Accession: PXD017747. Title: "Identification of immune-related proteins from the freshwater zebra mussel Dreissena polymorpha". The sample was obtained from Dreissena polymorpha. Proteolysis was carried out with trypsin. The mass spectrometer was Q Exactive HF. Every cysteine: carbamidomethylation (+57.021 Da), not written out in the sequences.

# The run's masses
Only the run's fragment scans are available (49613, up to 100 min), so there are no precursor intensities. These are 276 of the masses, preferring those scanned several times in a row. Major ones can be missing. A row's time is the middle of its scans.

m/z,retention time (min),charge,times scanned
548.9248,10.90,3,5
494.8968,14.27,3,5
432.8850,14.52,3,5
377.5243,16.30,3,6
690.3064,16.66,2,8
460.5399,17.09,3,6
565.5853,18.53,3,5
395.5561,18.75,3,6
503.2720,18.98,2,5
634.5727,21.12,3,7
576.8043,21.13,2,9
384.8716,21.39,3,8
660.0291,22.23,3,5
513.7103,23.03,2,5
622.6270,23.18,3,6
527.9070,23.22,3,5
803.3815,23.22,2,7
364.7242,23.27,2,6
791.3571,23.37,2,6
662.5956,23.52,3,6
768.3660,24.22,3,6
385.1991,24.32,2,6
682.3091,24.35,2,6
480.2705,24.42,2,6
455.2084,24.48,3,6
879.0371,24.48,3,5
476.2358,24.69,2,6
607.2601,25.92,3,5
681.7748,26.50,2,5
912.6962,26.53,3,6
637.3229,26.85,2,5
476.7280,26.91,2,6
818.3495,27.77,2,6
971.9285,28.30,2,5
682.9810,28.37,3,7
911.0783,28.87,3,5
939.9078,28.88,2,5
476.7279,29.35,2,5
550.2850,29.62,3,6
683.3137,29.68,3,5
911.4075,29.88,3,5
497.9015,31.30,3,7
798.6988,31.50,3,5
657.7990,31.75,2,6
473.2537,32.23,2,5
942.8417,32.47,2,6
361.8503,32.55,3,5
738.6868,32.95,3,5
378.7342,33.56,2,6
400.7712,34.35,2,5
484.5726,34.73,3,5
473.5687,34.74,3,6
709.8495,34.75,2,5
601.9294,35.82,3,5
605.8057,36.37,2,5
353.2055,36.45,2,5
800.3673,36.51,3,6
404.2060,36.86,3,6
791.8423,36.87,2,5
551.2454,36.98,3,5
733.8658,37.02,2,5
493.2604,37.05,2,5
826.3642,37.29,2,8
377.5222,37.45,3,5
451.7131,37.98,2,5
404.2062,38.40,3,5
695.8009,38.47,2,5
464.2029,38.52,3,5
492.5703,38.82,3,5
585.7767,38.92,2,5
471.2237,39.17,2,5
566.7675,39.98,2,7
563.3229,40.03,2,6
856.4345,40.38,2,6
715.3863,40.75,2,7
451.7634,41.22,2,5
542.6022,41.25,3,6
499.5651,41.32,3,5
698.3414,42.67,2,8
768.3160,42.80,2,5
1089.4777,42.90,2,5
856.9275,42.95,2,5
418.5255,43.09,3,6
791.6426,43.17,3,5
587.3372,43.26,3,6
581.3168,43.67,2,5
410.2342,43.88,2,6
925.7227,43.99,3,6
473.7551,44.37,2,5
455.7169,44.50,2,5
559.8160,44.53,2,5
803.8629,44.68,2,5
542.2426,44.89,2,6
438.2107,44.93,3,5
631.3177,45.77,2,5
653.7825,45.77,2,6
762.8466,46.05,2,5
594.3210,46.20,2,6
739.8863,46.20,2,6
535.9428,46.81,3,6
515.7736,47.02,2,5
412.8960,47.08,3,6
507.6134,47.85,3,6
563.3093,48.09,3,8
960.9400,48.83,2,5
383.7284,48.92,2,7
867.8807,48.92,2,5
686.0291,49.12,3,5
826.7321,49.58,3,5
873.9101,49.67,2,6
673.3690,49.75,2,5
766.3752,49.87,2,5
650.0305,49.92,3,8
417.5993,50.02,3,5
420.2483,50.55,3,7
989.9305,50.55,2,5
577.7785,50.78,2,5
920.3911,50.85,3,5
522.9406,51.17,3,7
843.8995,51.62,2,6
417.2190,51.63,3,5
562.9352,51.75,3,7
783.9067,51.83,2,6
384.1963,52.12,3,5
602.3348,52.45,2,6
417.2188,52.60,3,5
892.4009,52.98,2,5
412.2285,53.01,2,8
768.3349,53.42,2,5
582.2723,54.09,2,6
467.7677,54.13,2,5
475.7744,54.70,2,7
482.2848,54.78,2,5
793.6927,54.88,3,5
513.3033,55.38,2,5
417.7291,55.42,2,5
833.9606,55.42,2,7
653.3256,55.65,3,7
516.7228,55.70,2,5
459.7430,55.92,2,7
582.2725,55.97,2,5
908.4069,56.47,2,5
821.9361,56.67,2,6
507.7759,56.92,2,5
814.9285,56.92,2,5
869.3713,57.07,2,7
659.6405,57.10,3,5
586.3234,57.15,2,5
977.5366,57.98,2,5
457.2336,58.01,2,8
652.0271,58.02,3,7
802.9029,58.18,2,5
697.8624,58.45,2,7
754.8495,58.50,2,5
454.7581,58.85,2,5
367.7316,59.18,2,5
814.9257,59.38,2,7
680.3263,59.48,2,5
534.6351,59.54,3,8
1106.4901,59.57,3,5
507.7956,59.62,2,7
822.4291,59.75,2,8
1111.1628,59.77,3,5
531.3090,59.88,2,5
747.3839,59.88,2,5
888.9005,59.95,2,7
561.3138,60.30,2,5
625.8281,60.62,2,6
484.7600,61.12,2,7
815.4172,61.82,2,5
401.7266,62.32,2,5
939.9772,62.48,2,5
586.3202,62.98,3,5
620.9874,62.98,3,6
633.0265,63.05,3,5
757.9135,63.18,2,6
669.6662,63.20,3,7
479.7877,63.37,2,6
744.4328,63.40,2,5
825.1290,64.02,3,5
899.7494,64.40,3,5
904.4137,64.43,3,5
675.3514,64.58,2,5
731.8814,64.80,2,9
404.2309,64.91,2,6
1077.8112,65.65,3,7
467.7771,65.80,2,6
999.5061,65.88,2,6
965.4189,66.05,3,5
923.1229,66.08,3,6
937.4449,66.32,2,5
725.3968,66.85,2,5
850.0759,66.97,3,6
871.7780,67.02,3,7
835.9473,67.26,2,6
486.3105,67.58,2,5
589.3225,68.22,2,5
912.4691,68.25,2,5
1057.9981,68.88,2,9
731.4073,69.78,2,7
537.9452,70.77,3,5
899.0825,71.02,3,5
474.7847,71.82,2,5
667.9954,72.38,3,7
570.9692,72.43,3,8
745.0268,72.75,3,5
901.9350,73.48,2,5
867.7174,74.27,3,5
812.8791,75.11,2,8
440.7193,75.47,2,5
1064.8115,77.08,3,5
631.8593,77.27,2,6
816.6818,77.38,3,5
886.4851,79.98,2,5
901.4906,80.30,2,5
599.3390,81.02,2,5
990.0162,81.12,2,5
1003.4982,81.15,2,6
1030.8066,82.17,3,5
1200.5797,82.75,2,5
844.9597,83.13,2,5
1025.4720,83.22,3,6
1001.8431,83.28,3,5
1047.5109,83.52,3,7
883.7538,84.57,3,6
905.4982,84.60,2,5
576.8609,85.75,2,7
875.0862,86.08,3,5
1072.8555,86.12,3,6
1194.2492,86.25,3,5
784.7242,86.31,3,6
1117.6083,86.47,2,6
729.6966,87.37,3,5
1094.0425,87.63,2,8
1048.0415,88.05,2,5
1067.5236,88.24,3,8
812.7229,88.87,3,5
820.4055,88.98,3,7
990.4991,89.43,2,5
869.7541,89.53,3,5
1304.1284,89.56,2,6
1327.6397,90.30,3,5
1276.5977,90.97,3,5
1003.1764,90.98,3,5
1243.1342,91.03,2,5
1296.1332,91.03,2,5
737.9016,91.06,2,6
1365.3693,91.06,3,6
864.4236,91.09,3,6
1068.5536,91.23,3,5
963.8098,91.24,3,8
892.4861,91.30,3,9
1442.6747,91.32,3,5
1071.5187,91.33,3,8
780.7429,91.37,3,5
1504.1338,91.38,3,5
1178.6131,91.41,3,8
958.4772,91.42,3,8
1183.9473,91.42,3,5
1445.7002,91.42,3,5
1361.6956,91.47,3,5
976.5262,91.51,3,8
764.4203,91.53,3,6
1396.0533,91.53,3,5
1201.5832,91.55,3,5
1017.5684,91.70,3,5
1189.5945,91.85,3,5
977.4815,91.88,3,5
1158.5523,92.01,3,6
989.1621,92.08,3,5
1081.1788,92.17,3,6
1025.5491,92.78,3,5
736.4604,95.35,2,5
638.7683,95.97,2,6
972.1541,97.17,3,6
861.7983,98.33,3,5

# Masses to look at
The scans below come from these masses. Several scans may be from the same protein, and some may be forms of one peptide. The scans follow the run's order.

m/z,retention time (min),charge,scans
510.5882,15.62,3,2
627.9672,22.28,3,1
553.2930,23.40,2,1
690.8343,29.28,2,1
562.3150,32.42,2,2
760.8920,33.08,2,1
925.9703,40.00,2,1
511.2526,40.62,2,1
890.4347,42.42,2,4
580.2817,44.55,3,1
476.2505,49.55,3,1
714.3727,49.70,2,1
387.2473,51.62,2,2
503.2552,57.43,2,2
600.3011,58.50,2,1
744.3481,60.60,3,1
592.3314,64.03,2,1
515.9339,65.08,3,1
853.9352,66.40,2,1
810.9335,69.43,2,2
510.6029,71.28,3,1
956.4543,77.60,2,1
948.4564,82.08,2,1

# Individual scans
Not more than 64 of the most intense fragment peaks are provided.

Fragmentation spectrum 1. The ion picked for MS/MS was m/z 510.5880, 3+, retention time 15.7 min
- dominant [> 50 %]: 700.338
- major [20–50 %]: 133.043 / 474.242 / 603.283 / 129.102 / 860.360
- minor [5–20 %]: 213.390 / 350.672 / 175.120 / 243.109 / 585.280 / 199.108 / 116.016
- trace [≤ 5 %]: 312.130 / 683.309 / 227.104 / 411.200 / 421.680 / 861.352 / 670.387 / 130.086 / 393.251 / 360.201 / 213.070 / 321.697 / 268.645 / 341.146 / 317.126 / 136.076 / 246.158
Peak assignments:
133.043 → C(cam) immonium
175.120 → y1+
199.108 → internal PE-CO
227.104 → internal PE
243.109 → internal NQ
246.158 → y2+
341.146 → internal PEN
350.672 → y6++
360.201 → y3+
421.680 → y7-H2O++
474.242 → y4+
585.280 → y5-H2O+
603.283 → y5+
670.387 → b6+
683.309 → y6-NH3+
700.338 → y6+
860.360 → y7+
Match: IKNQSVCPENNAR
Certainty: 99%
Source protein: Vitellogenin domain-containing protein (DPMN_085284, A0A9D3YGL5)

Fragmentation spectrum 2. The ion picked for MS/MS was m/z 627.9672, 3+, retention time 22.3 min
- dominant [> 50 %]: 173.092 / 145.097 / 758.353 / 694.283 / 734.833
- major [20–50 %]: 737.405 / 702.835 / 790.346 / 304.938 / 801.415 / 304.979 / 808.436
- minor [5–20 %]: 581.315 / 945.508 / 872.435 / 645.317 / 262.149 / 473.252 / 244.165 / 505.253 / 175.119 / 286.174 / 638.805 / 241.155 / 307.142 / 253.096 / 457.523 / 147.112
Peak assignments:
145.097 → a2+
173.092 → b2+
175.119 → y1+
253.096 → internal DH
262.149 → y2+
286.174 → b3+
473.252 → y9-CH4SO++
505.253 → y9++
581.315 → y5-CH4SO+
645.317 → y5+
702.835 → y14-CH4SO++
734.833 → y14++
737.405 → y7-CH4SO+
758.353 → b8+
790.346 → y15-NH3++
801.415 → y7+
808.436 → y8-CH4SO+
872.435 → y8+
945.508 → y9-CH4SO+
Match: TAIQGASEDHAGVHM[+15.9949]VSR
Certainty: 99%
Source protein: Vitellogenin domain-containing protein (DPMN_085284, A0A9D3YGL5)

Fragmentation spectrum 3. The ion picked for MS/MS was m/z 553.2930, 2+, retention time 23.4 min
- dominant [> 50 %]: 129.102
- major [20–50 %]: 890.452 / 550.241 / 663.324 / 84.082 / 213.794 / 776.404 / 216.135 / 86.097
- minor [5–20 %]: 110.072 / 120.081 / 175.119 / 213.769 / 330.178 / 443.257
Peak assignments:
84.082 → K-NH3 immonium
86.097 → L/I immonium
175.119 → y1+
216.135 → b2+
330.178 → b3+
443.257 → b4+
550.241 → y5+
663.324 → y6+
776.404 → y7+
890.452 → y8+
Match: SKNLLGCTGR
Certainty: 99%
Source protein: Vitellogenin domain-containing protein (DPMN_085284, A0A9D3YGL5)

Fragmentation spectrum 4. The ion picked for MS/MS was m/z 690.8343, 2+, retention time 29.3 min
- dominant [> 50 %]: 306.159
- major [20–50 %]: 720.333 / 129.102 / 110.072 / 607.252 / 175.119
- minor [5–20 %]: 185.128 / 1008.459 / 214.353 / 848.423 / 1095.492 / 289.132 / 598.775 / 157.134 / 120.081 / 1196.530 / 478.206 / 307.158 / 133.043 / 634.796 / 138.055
Peak assignments:
133.043 → C(cam) immonium
157.134 → a2+
175.119 → y1+
185.128 → b2+
289.132 → y2-NH3+
306.159 → y2+
478.206 → y4+
598.775 → y10++
607.252 → y5+
720.333 → y6+
848.423 → y7+
1008.459 → y8+
1095.492 → y9+
1196.530 → y10+
Match: IATSCKIEGDMR
Certainty: 99%
Source protein: Vitellogenin domain-containing protein (DPMN_085284, A0A9D3YGL5)

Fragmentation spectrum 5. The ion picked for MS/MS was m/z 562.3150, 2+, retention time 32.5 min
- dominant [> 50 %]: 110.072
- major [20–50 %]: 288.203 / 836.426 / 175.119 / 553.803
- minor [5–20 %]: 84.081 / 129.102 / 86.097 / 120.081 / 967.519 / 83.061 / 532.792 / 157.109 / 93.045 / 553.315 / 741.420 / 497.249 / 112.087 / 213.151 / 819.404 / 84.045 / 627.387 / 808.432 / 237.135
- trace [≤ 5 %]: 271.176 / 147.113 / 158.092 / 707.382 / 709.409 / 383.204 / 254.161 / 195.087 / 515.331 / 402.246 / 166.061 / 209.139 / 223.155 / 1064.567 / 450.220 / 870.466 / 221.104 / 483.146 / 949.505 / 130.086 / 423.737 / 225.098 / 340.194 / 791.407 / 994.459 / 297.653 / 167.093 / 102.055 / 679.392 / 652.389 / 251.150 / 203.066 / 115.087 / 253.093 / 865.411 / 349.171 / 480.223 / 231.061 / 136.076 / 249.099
Peak assignments:
84.045 → E-H2O immonium
86.097 → L/I immonium
102.055 → E immonium
112.087 → R-NH3 immonium
157.109 → y1-H2O+
158.092 → y1-NH3+
175.119 → y1+
237.135 → b2-NH3+
254.161 → b2+
271.176 → y2-NH3+
288.203 → y2+
297.653 → b5++
383.204 → b3+
480.223 → b4-NH3+
497.249 → b4+
553.315 → prec-H2O++
553.803 → prec-NH3++
627.387 → y5+
679.392 → a6+
707.382 → b6+
741.420 → y6+
808.432 → a7+
819.404 → b7-NH3+
836.426 → b7+
870.466 → y7+
949.505 → b8+
967.519 → y8+
Match: RPENPIEIR
Certainty: 99%
Source protein: Vitellogenin domain-containing protein (DPMN_085284, A0A9D3YGL5)

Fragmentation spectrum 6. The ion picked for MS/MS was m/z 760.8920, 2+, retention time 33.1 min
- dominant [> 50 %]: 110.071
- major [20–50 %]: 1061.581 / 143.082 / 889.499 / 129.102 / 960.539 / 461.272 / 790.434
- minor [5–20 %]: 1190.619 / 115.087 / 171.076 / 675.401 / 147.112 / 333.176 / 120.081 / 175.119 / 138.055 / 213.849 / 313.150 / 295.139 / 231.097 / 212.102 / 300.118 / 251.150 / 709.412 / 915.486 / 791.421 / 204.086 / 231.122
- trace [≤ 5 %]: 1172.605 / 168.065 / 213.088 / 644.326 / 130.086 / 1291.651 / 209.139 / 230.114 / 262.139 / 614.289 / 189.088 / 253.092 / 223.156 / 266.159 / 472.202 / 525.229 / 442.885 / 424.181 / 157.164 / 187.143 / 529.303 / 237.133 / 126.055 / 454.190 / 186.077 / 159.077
Peak assignments:
115.087 → a2+
129.102 → y1-H2O+
130.086 → y1-NH3+
143.082 → b2+
147.112 → y1+
159.077 → internal AS
171.076 → internal ST-H2O
189.088 → internal ST
212.102 → b3-H2O+
213.088 → internal TE-H2O
230.114 → b3+
231.097 → internal TE
262.139 → y2+
313.150 → b4-H2O+
333.176 → y3+
461.272 → y4+
675.401 → y6+
790.434 → y7+
889.499 → y8+
960.539 → y9+
1061.581 → y10+
1172.605 → y11-H2O+
1190.619 → y11+
Match: AASTETAVDTIKADK
Certainty: 99%
Source protein: Vitellogenin domain-containing protein (DPMN_085284, A0A9D3YGL5)

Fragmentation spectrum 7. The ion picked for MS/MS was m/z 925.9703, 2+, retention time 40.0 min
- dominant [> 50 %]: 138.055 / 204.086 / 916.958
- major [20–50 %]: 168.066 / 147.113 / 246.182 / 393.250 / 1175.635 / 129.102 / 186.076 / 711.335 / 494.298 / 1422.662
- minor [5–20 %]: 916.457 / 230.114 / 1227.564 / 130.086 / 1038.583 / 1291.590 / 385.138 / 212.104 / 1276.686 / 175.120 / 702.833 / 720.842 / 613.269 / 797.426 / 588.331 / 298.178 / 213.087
Peak assignments:
129.102 → y1-H2O+
130.086 → y1-NH3+
147.113 → y1+
230.114 → a2+
246.182 → y2+
385.138 → b4-NH3+
393.250 → y3+
494.298 → y4+
588.331 → y10++
916.457 → prec-H2O++
916.958 → prec-NH3++
1038.583 → y9+
1175.635 → y10+
1276.686 → y11+
Match: QESGATTHTTQTLTFVK selected as M+1
Certainty: 90%
Source protein: Vitellogenin domain-containing protein (DPMN_085284, A0A9D3YGL5)

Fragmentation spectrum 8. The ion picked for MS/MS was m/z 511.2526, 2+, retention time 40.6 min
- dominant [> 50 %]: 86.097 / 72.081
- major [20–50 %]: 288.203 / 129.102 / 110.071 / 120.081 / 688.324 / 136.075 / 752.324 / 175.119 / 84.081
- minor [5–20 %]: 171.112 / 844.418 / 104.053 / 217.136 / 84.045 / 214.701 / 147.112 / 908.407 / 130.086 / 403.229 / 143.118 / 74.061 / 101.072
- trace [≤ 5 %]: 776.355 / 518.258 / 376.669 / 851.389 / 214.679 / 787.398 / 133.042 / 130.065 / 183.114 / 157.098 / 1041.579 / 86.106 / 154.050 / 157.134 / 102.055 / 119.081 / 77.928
Peak assignments:
72.081 → V immonium
86.097 → L/I immonium
104.053 → M immonium
129.102 → internal GV-CO
143.118 → a2+
157.098 → internal GV
171.112 → b2+
175.119 → y1+
288.203 → y2+
376.669 → y6++
403.229 → y3+
518.258 → y4+
688.324 → y6-CH4SO+
752.324 → y6+
787.398 → y7-CH4SO+
844.418 → y8-CH4SO+
851.389 → y7+
908.407 → y8+
Match: LGVSM[+15.9949]DDLR
Certainty: 99%
Source protein: Vitellogenin domain-containing protein (DPMN_085284, A0A9D3YGL5)

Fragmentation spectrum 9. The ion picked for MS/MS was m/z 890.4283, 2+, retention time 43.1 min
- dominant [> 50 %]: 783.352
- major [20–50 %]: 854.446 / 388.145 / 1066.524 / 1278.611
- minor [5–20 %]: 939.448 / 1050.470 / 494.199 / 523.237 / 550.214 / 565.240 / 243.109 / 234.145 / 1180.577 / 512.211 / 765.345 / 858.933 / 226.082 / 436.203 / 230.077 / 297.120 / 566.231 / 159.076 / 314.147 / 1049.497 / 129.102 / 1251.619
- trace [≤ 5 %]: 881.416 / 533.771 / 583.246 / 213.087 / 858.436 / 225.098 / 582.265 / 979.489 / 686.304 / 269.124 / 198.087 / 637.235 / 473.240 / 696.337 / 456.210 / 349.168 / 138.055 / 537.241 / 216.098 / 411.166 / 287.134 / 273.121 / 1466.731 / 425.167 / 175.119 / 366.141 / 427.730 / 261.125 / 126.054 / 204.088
Peak assignments:
129.102 → y1-H2O+
198.087 → internal NT-H2O
216.098 → internal NT
225.098 → b2-H2O+
226.082 → b2-NH3+
234.145 → y2+
243.109 → b2+
261.125 → internal PY
269.124 → internal ANT-H2O
287.134 → internal ANT
297.120 → b3-NH3+
314.147 → b3+
349.168 → y3+
411.166 → b4-NH3+
436.203 → y4+
512.211 → b5-NH3+
523.237 → y5+
550.214 → internal PYSSD
582.265 → b6-H2O+
583.246 → b6-NH3+
686.304 → y6+
696.337 → b7-NH3+
765.345 → y7-H2O+
783.352 → y7+
881.416 → prec-H2O++
939.448 → y9+
979.489 → b10-H2O+
1049.497 → y10-H2O+
1050.470 → y10-NH3+
1180.577 → y11+
1251.619 → y12+
1466.731 → y14+
Match: QNANTAIQGVPYSSDSK
Certainty: 99%
Source protein: Vitellogenin domain-containing protein (DPMN_085284, A0A9D3YGL5)

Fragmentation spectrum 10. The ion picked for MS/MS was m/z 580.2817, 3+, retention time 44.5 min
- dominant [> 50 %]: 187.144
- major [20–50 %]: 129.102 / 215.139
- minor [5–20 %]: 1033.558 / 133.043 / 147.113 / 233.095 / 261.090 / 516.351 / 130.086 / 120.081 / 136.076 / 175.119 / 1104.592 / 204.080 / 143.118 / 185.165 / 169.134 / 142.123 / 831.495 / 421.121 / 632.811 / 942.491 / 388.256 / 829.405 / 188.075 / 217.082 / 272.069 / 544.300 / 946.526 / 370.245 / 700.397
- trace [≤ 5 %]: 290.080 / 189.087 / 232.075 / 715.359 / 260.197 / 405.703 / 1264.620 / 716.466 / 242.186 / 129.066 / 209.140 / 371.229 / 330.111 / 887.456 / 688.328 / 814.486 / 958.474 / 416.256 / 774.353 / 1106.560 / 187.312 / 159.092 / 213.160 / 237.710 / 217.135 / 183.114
Peak assignments:
129.102 → y1-H2O+
130.086 → y1-NH3+
133.043 → C(cam) immonium
147.113 → y1+
187.144 → a2+
204.080 → internal CA-CO
215.139 → b2+
232.075 → internal CA
233.095 → internal ME-CO
242.186 → y2-H2O+
260.197 → y2+
261.090 → internal ME
272.069 → internal EC-H2O
290.080 → internal EC
370.245 → y3-H2O+
371.229 → y3-NH3+
388.256 → y3+
416.256 → y7++
421.121 → internal MEC
516.351 → y4+
632.811 → y11++
688.328 → y12-H2O++
716.466 → y6+
831.495 → y7+
946.526 → y8+
1033.558 → y9+
1104.592 → y10+
1264.620 → y11+
Match: TIMECASDDSIKQIK
Certainty: 99%
Source protein: Vitellogenin domain-containing protein (DPMN_085284, A0A9D3YGL5)

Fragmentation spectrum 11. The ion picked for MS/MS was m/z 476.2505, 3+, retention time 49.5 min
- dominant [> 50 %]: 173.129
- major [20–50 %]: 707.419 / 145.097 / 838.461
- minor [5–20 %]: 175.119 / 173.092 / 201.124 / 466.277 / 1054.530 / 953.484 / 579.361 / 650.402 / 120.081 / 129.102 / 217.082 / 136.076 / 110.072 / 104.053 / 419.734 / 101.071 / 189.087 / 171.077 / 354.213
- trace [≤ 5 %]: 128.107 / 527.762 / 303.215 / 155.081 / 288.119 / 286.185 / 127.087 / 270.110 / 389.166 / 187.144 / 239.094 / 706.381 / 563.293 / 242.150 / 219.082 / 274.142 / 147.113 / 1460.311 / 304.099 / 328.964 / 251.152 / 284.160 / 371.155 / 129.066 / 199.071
Peak assignments:
101.071 → internal GA-CO
104.053 → M immonium
129.066 → internal GA
136.076 → Y immonium
145.097 → internal TA-CO
155.081 → internal TA-H2O
173.092 → internal TA
173.129 → a2+
175.119 → y1+
189.087 → internal TD-CO
199.071 → internal TD-H2O
201.124 → b2+
217.082 → internal TD
242.150 → internal GAL
270.110 → internal ATD-H2O
274.142 → internal TAT
284.160 → b3-H2O+
286.185 → y2-NH3+
288.119 → internal ATD
303.215 → y2+
354.213 → y6++
389.166 → internal TATD
419.734 → y7++
466.277 → y3+
563.293 → y10++
579.361 → y4+
650.402 → y5+
707.419 → y6+
838.461 → y7+
953.484 → y8+
1054.530 → y9+
Match: SLTATDMGALYKR
Certainty: 99%
Source protein: Vitellogenin domain-containing protein (DPMN_085284, A0A9D3YGL5)

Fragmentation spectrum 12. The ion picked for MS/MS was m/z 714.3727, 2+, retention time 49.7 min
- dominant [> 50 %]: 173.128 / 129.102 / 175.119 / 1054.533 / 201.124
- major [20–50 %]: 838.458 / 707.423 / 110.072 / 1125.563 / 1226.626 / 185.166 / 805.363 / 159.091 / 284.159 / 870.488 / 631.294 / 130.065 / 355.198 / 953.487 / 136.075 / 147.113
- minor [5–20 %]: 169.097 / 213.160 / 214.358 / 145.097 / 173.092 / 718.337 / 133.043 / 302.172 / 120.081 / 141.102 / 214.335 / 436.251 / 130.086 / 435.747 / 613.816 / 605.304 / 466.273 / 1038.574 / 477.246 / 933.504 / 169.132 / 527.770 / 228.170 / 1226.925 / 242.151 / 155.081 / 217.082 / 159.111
Peak assignments:
136.075 → Y immonium
145.097 → internal TA-CO
155.081 → internal TA-H2O
173.092 → internal TA
173.128 → a2+
175.119 → y1+
201.124 → b2+
217.082 → internal TD
242.151 → internal GAL
284.159 → b3-H2O+
302.172 → b3+
355.198 → b4-H2O+
466.273 → y3+
477.246 → y8++
527.770 → y9++
605.304 → y11-NH3++
613.816 → y11++
707.423 → y6+
838.458 → y7+
953.487 → y8+
1054.533 → y9+
1125.563 → y10+
1226.626 → y11+
Match: SLTATDMGALYKR selected as M+1
Certainty: 99%
Source protein: Vitellogenin domain-containing protein (DPMN_085284, A0A9D3YGL5)

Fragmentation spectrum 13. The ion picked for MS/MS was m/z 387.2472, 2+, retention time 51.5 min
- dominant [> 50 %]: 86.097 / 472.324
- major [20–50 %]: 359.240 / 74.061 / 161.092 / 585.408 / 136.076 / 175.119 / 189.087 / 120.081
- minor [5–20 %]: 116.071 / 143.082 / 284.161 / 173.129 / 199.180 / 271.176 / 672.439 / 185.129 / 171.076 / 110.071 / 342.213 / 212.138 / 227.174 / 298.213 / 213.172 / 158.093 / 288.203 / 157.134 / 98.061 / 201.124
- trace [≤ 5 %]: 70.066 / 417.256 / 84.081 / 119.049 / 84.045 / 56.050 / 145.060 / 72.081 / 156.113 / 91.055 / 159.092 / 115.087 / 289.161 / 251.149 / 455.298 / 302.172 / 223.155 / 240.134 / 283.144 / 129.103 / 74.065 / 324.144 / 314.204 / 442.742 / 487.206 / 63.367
Peak assignments:
74.061 → a1+
86.097 → L/I immonium
157.134 → internal LA-CO
158.093 → y1-NH3+
161.092 → a2+
171.076 → b2-H2O+
173.129 → internal SL-CO
175.119 → y1+
185.129 → internal LA
189.087 → b2+
199.180 → internal LL-CO
201.124 → internal SL
227.174 → internal LL
271.176 → y2-NH3+
284.161 → b3-H2O+
288.203 → y2+
298.213 → internal LLA
302.172 → b3+
342.213 → y3-NH3+
359.240 → y3+
455.298 → y4-NH3+
472.324 → y4+
585.408 → y5+
672.439 → y6+
Match: TSLLAIR
Certainty: 99%
Source protein: Vitellogenin domain-containing protein (DPMN_085284, A0A9D3YGL5)

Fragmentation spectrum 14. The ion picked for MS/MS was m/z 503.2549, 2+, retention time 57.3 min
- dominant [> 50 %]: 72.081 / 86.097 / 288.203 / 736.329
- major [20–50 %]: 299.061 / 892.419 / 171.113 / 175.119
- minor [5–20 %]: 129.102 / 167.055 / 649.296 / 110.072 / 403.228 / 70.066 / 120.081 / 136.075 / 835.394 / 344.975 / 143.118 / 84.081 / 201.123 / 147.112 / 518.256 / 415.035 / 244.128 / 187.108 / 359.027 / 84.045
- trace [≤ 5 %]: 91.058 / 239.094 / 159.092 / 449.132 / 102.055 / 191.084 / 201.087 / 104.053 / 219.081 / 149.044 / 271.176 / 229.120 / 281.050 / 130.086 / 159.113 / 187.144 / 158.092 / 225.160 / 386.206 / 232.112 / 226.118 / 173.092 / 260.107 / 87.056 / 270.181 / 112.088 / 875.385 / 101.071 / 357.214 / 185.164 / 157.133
Against scan 8, the neutral mass is about 16.00 Da lighter. Recurring here: scan 8's b2+, y1+, y2+, y3+ and y4+. Moved by the same mass: that scan's y6+ to 736.329, y7+ to 835.394, y8+ to 892.419.
Peak assignments:
72.081 → V immonium
86.097 → L/I immonium
104.053 → M immonium
112.088 → R-NH3 immonium
143.118 → a2+
158.092 → y1-NH3+
159.113 → internal VS-CO
171.113 → b2+
175.119 → y1+
187.108 → internal VS
191.084 → internal SM-CO
201.123 → internal DL-CO
219.081 → internal SM
226.118 → internal GVS-H2O
229.120 → internal DL
244.128 → internal GVS
270.181 → b3+
271.176 → y2-NH3+
288.203 → y2+
357.214 → b4+
386.206 → y3-NH3+
403.228 → y3+
449.132 → internal SMDD
518.256 → y4+
649.296 → y5+
736.329 → y6+
835.394 → y7+
875.385 → y8-NH3+
892.419 → y8+
Match: LGVSMDDLR
Certainty: 99%
Source protein: Vitellogenin domain-containing protein (DPMN_085284, A0A9D3YGL5)

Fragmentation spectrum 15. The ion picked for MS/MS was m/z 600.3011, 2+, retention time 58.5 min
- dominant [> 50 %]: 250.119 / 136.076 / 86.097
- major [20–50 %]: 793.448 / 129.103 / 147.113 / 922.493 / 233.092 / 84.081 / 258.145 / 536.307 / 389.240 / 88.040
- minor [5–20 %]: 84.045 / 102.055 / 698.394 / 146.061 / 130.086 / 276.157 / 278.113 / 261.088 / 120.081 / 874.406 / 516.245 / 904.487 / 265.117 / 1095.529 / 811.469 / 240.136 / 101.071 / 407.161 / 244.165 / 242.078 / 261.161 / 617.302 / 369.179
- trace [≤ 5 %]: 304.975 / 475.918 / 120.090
Peak assignments:
84.045 → E-H2O immonium
84.081 → K-NH3 immonium
86.097 → L/I immonium
102.055 → E immonium
120.081 → F immonium
129.103 → y1-H2O+
130.086 → y1-NH3+
136.076 → Y immonium
147.113 → y1+
250.119 → a2+
258.145 → y2-H2O+
261.088 → b2-NH3+
261.161 → internal IF
276.157 → y2+
278.113 → b2+
389.240 → y3+
407.161 → b3+
536.307 → y4+
793.448 → y7+
904.487 → y8-H2O+
922.493 → y8+
Match: NYEGSIFLEK
Certainty: 99%
Source protein: Vitellogenin domain-containing protein (DPMN_085284, A0A9D3YGL5)

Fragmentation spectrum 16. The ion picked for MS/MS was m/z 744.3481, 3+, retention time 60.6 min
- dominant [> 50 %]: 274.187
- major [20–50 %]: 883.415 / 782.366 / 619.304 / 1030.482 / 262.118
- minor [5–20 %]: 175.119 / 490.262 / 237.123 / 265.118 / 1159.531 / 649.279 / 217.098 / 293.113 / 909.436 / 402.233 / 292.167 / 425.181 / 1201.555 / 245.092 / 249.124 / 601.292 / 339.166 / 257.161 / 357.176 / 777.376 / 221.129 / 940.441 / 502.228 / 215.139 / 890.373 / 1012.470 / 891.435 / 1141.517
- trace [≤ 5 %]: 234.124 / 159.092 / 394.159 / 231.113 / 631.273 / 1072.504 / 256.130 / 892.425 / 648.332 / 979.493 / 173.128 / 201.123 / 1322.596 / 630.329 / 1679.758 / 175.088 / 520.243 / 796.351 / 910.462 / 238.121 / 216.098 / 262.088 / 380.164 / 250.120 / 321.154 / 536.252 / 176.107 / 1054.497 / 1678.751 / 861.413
Peak assignments:
175.119 → y1+
221.129 → internal FT-CO
231.113 → internal FT-H2O
234.124 → a2+
237.123 → y4-NH3++
245.092 → b2-NH3+
249.124 → internal FT
256.130 → internal PGT
257.161 → y2-NH3+
262.118 → b2+
265.118 → internal TY
274.187 → y2+
292.167 → internal YK
293.113 → internal YE
357.176 → internal PGTT
394.159 → internal TYE
425.181 → b3+
490.262 → y4+
520.243 → internal PGTTY
536.252 → b4-NH3+
601.292 → y5-H2O+
619.304 → y5+
649.279 → internal PGTTYE
782.366 → y6+
883.415 → y7+
891.435 → b8-H2O+
892.425 → b8-NH3+
1012.470 → y8-H2O+
1030.482 → y8+
1054.497 → b9-H2O+
1072.504 → b9+
1141.517 → y9-H2O+
1159.531 → y9+
1201.555 → b10+
1322.596 → y10+
1678.751 → y14+
1679.758 → y14+ M+1
Match: FNYKPGTTYEFTYETDVR
Certainty: 99%
Source protein: Vitellogenin domain-containing protein (DPMN_085284, A0A9D3YGL5)

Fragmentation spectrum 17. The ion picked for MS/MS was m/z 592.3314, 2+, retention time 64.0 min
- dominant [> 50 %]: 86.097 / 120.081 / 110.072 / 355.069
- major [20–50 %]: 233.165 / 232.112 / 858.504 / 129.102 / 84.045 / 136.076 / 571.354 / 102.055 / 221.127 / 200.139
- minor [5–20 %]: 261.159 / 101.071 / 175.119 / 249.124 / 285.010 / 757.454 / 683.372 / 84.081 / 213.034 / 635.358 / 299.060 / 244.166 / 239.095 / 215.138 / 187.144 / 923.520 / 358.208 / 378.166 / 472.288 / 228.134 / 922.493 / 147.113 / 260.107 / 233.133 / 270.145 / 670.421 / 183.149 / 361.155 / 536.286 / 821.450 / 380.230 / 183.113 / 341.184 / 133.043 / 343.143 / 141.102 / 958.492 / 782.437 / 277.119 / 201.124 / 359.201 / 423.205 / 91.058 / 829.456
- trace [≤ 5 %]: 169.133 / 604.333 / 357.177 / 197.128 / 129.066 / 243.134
Peak assignments:
86.097 → L/I immonium
120.081 → F immonium
175.119 → y1+
233.165 → a2+
261.159 → b2+
359.201 → y6-NH3++
423.205 → y3+
472.288 → y4-CH4SO+
536.286 → y4+
571.354 → y5-CH4SO+
635.358 → y5+
670.421 → y6-CH4SO+
757.454 → y7-CH4SO+
821.450 → y7+
858.504 → y8-CH4SO+
922.493 → y8+
Match: LFTSVVLTM[+15.9949]R selected as M+1
Certainty: 70%
Source protein: Vitellogenin domain-containing protein (DPMN_085284, A0A9D3YGL5), if the peptide is right

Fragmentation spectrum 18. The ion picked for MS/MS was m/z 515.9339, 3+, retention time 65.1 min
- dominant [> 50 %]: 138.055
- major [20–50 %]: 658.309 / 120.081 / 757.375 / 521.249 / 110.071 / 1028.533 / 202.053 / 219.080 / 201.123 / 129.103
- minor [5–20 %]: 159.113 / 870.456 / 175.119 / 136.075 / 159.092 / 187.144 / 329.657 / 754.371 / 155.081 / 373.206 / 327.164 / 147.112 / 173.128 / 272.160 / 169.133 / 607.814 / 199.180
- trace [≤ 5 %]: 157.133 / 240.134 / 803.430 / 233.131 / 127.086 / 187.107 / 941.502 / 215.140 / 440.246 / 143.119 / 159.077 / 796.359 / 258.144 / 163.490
Peak assignments:
110.071 → H immonium
155.081 → b2-CH4SO+
175.119 → y1+
219.080 → b2+
240.134 → internal VSA-H2O
258.144 → internal VSA
272.160 → internal SAL
329.657 → y5++
521.249 → y4+
607.814 → y11++
658.309 → y5+
757.375 → y6+
870.456 → y7+
941.502 → y8+
1028.533 → y9+
Match: AM[+15.9949]LSVSALVHSVCR
Certainty: 99%
Source protein: Vitellogenin domain-containing protein (DPMN_085284, A0A9D3YGL5)

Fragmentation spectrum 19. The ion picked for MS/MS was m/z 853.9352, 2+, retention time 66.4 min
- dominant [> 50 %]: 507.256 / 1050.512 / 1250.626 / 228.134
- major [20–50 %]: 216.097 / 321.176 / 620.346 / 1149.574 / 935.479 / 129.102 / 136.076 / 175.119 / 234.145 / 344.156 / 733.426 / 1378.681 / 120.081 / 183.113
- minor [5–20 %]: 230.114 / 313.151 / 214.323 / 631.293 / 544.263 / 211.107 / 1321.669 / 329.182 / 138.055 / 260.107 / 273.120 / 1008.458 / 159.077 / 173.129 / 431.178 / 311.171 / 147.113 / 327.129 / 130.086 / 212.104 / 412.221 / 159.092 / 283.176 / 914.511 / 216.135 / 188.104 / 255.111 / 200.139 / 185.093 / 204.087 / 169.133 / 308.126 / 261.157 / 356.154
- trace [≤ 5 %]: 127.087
Peak assignments:
129.102 → y1-H2O+
130.086 → y1-NH3+
147.113 → y1+
159.077 → internal TG
159.092 → W immonium
188.104 → internal NT-CO
200.139 → a2+
211.107 → b2-NH3+
212.104 → internal TGA-H2O
216.097 → internal NT
216.135 → y2-H2O+
228.134 → b2+
230.114 → internal TGA
234.145 → y2+
273.120 → internal NTG
311.171 → b3-H2O+
321.176 → y3+
329.182 → b3+
344.156 → internal NTGA
431.178 → internal DSDI
507.256 → y4+
620.346 → y5+
733.426 → y6+
935.479 → y8+
1050.512 → y9+
1149.574 → y10+
1250.626 → y11+
1321.669 → y12+
1378.681 → y13+
Match: INTGATVDSDIIWSSK
Certainty: 99%
Source protein: Vitellogenin domain-containing protein (DPMN_085284, A0A9D3YGL5)

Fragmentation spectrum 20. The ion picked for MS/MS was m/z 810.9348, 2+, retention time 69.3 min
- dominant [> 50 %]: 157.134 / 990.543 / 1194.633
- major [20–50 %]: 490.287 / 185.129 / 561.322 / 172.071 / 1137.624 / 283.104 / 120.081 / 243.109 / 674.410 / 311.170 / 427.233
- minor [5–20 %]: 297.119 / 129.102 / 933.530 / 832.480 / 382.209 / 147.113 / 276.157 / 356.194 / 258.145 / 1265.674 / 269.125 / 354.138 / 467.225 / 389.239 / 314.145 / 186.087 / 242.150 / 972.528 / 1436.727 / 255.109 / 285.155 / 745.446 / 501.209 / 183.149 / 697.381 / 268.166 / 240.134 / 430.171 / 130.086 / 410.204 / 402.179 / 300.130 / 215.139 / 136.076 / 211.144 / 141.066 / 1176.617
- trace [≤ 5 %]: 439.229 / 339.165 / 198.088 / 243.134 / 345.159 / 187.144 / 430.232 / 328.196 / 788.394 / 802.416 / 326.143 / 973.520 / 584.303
Peak assignments:
120.081 → F immonium
129.102 → y1-H2O+
130.086 → y1-NH3+
147.113 → y1+
157.134 → a2+
172.071 → internal GN
185.129 → b2+
186.087 → internal NA
187.144 → internal TL-CO
215.139 → internal TL
242.150 → b3+
243.109 → internal GNA
243.134 → internal LE
258.145 → y2-H2O+
276.157 → y2+
285.155 → internal IGN
300.130 → internal GNAG
328.196 → a4+
339.165 → b4-NH3+
356.194 → b4+
389.239 → y3+
410.204 → b5-NH3+
427.233 → b5+
467.225 → b6-NH3+
490.287 → y4+
561.322 → y5+
674.410 → y6+
745.446 → y7+
802.416 → prec-NH3++
832.480 → y8+
933.530 → y9+
972.528 → y10-H2O+
973.520 → y10-NH3+
990.543 → y10+
1137.624 → y11+
1176.617 → y12-H2O+
1194.633 → y12+
1265.674 → y13+
1436.727 → y15+
Match: AIGNAGFGTSAIATLEK
Certainty: 99%
Source protein: Vitellogenin domain-containing protein (DPMN_085284, A0A9D3YGL5)

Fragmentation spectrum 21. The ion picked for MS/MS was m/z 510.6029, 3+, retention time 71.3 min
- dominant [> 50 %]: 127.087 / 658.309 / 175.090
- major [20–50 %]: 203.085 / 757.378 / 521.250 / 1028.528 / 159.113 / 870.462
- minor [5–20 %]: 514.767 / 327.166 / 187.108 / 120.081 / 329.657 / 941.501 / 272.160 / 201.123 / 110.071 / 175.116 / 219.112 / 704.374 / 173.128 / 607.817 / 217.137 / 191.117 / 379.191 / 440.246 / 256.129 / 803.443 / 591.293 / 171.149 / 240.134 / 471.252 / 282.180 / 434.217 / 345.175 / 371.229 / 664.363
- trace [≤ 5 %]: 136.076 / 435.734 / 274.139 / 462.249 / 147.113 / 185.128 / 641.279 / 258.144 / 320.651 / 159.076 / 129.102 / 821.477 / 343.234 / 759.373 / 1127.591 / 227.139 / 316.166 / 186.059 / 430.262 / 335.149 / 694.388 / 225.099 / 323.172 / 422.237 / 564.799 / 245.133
Against scan 18, this peptide measures about 15.99 Da lighter. The peaks in common include scan 18's y4+, y5+, y5++, y6+, y7+, y8+, y9+ and y11++. Shifted by that mass: that scan's b2+ to 203.085.
Peak assignments:
110.071 → H immonium
159.076 → internal SA
159.113 → internal SV-CO
173.128 → internal LS-CO
175.090 → a2+
175.116 → y1+
185.128 → internal AL
187.108 → internal SV
201.123 → internal LS
203.085 → b2+
217.137 → internal ML-CO
225.099 → internal HS
240.134 → internal VSA-H2O
245.133 → internal ML
256.129 → internal SVS-H2O
258.144 → internal VSA
272.160 → internal SAL
274.139 → internal SVS
316.166 → b3+
320.651 → y5-H2O++
329.657 → y5++
335.149 → y2+
345.175 → internal SVSA
371.229 → internal VSAL
379.191 → y6++
434.217 → y3+
435.734 → y7++
462.249 → y8-H2O++
471.252 → y8++
514.767 → y9++
521.250 → y4+
607.817 → y11++
641.279 → y5-NH3+
658.309 → y5+
664.363 → y12++
757.378 → y6+
870.462 → y7+
941.501 → y8+
1028.528 → y9+
1127.591 → y10+
Match: AMLSVSALVHSVCR
Certainty: 99%
Source protein: Vitellogenin domain-containing protein (DPMN_085284, A0A9D3YGL5)

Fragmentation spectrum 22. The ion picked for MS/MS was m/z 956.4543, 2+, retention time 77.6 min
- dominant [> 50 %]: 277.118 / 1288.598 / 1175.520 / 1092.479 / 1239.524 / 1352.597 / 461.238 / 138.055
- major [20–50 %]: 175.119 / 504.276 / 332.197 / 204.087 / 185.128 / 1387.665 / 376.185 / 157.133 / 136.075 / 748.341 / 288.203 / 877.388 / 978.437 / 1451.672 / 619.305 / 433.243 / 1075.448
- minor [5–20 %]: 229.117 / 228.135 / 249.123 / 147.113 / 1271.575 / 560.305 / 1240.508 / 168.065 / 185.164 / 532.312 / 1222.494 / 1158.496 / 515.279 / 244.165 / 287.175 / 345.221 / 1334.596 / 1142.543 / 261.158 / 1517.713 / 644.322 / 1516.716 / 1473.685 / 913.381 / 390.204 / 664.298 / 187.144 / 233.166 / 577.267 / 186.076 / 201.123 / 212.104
Peak assignments:
157.133 → a2+
175.119 → y1+
185.128 → b2+
201.123 → internal EV-CO
229.117 → internal EV
233.166 → internal LF-CO
249.123 → internal FE-CO
261.158 → internal LF
277.118 → internal FE
288.203 → y2+
332.197 → b3+
376.185 → internal FEV
390.204 → internal LFE
433.243 → a4+
461.238 → b4+
504.276 → y4+
532.312 → a5+
560.305 → b5+
619.305 → y5+
748.341 → y6+
877.388 → y7+
978.437 → y8+
1075.448 → y9-NH3+
1092.479 → y9+
1175.520 → y10-CH4SO+
1222.494 → y10-NH3+
1239.524 → y10+
1288.598 → y11-CH4SO+
1334.596 → y11-H2O+
1352.597 → y11+
1387.665 → y12-CH4SO+
1451.672 → y12+
1516.716 → y13-CH4SO+
1517.713 → y13-CH4SO+ M+1
Match: ALFEVLM[+15.9949]NTEEDSEIR
Certainty: 99%
Source protein: Vitellogenin domain-containing protein (DPMN_085284, A0A9D3YGL5)

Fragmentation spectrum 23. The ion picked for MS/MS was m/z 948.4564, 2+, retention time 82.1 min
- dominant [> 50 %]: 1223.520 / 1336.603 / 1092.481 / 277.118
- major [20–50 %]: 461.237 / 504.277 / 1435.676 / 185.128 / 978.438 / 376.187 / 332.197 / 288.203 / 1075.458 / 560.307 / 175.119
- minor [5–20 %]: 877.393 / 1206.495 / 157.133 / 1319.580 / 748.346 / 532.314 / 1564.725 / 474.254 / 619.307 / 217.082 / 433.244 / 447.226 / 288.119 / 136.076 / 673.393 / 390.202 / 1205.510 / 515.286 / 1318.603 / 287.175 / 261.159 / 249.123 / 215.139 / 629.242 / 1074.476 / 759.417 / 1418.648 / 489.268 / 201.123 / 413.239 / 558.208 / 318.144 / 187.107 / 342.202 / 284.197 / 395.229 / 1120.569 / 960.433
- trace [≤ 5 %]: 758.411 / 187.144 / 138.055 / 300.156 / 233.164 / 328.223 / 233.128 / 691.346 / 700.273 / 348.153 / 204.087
Relative to scan 22, the neutral mass is about 16.00 Da lighter. The peaks in common include scan 22's y1+, y2+, y4+, y5+, y6+, y7+, y8+ and y9+. Shifted by that mass: scan 22's y10+ to 1223.520, y11+ to 1336.603, y12+ to 1435.676.
Peak assignments:
157.133 → a2+
175.119 → y1+
185.128 → b2+
217.082 → internal SE
233.164 → internal LF-CO
249.123 → internal FE-CO
261.159 → internal LF
277.118 → internal FE
288.203 → y2+
332.197 → b3+
342.202 → internal EVL
376.187 → internal FEV
390.202 → internal LFE
433.244 → a4+
461.237 → b4+
489.268 → internal LFEV
504.277 → y4+
532.314 → a5+
560.307 → b5+
619.307 → y5+
673.393 → b6+
748.346 → y6+
877.393 → y7+
960.433 → y8-H2O+
978.438 → y8+
1074.476 → y9-H2O+
1075.458 → y9-NH3+
1092.481 → y9+
1205.510 → y10-H2O+
1206.495 → y10-NH3+
1223.520 → y10+
1318.603 → y11-H2O+
1319.580 → y11-NH3+
1336.603 → y11+
1418.648 → y12-NH3+
1435.676 → y12+
1564.725 → y13+
Match: ALFEVLMNTEEDSEIR
Certainty: 99%
Source protein: Vitellogenin domain-containing protein (DPMN_085284, A0A9D3YGL5)

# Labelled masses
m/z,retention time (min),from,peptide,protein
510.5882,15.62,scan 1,IKNQSVCPENNAR,Vitellogenin domain-containing protein (A0A9D3YGL5)
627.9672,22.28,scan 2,TAIQGASEDHAGVHM[+15.9949]VSR,Vitellogenin domain-containing protein (A0A9D3YGL5)
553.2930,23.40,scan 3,SKNLLGCTGR,Vitellogenin domain-containing protein (A0A9D3YGL5)
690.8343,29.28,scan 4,IATSCKIEGDMR,Vitellogenin domain-containing protein (A0A9D3YGL5)
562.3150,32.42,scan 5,RPENPIEIR,Vitellogenin domain-containing protein (A0A9D3YGL5)
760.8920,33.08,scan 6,AASTETAVDTIKADK,Vitellogenin domain-containing protein (A0A9D3YGL5)
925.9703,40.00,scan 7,QESGATTHTTQTLTFVK selected as M+1,Vitellogenin domain-containing protein (A0A9D3YGL5)
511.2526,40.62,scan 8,LGVSM[+15.9949]DDLR,Vitellogenin domain-containing protein (A0A9D3YGL5)
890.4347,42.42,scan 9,QNANTAIQGVPYSSDSK,Vitellogenin domain-containing protein (A0A9D3YGL5)
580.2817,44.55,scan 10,TIMECASDDSIKQIK,Vitellogenin domain-containing protein (A0A9D3YGL5)
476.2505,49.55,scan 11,SLTATDMGALYKR,Vitellogenin domain-containing protein (A0A9D3YGL5)
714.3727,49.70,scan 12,SLTATDMGALYKR selected as M+1,Vitellogenin domain-containing protein (A0A9D3YGL5)
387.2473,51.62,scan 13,TSLLAIR,Vitellogenin domain-containing protein (A0A9D3YGL5)
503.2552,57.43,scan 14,LGVSMDDLR,Vitellogenin domain-containing protein (A0A9D3YGL5)
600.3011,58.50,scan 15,NYEGSIFLEK,Vitellogenin domain-containing protein (A0A9D3YGL5)
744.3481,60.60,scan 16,FNYKPGTTYEFTYETDVR,Vitellogenin domain-containing protein (A0A9D3YGL5)
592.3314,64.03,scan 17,LFTSVVLTM[+15.9949]R selected as M+1 (uncertain),"Vitellogenin domain-containing protein (A0A9D3YGL5), if the peptide is right"
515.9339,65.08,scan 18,AM[+15.9949]LSVSALVHSVCR,Vitellogenin domain-containing protein (A0A9D3YGL5)
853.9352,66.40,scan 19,INTGATVDSDIIWSSK,Vitellogenin domain-containing protein (A0A9D3YGL5)
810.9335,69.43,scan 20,AIGNAGFGTSAIATLEK,Vitellogenin domain-containing protein (A0A9D3YGL5)
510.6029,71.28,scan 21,AMLSVSALVHSVCR,Vitellogenin domain-containing protein (A0A9D3YGL5)
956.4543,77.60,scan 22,ALFEVLM[+15.9949]NTEEDSEIR,Vitellogenin domain-containing protein (A0A9D3YGL5)
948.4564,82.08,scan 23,ALFEVLMNTEEDSEIR,Vitellogenin domain-containing protein (A0A9D3YGL5)

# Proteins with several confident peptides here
- Scans 1, 2, 3, 4, 5, 6, 7, 8, 9, 10, 11, 12, 13, 14, 15, 16, 18, 19, 20, 21, 22 and 23: 18 peptides of Vitellogenin domain-containing protein (DPMN_085284, A0A9D3YGL5). These scans cover residues 39-74, 194-220, 261-277, 342-367, 436-449, 471-506, 510-518, 536-551, 557-571, 627-652, 705-719 and 729-737 of its 1638 residues. Scan 17 may belong here too.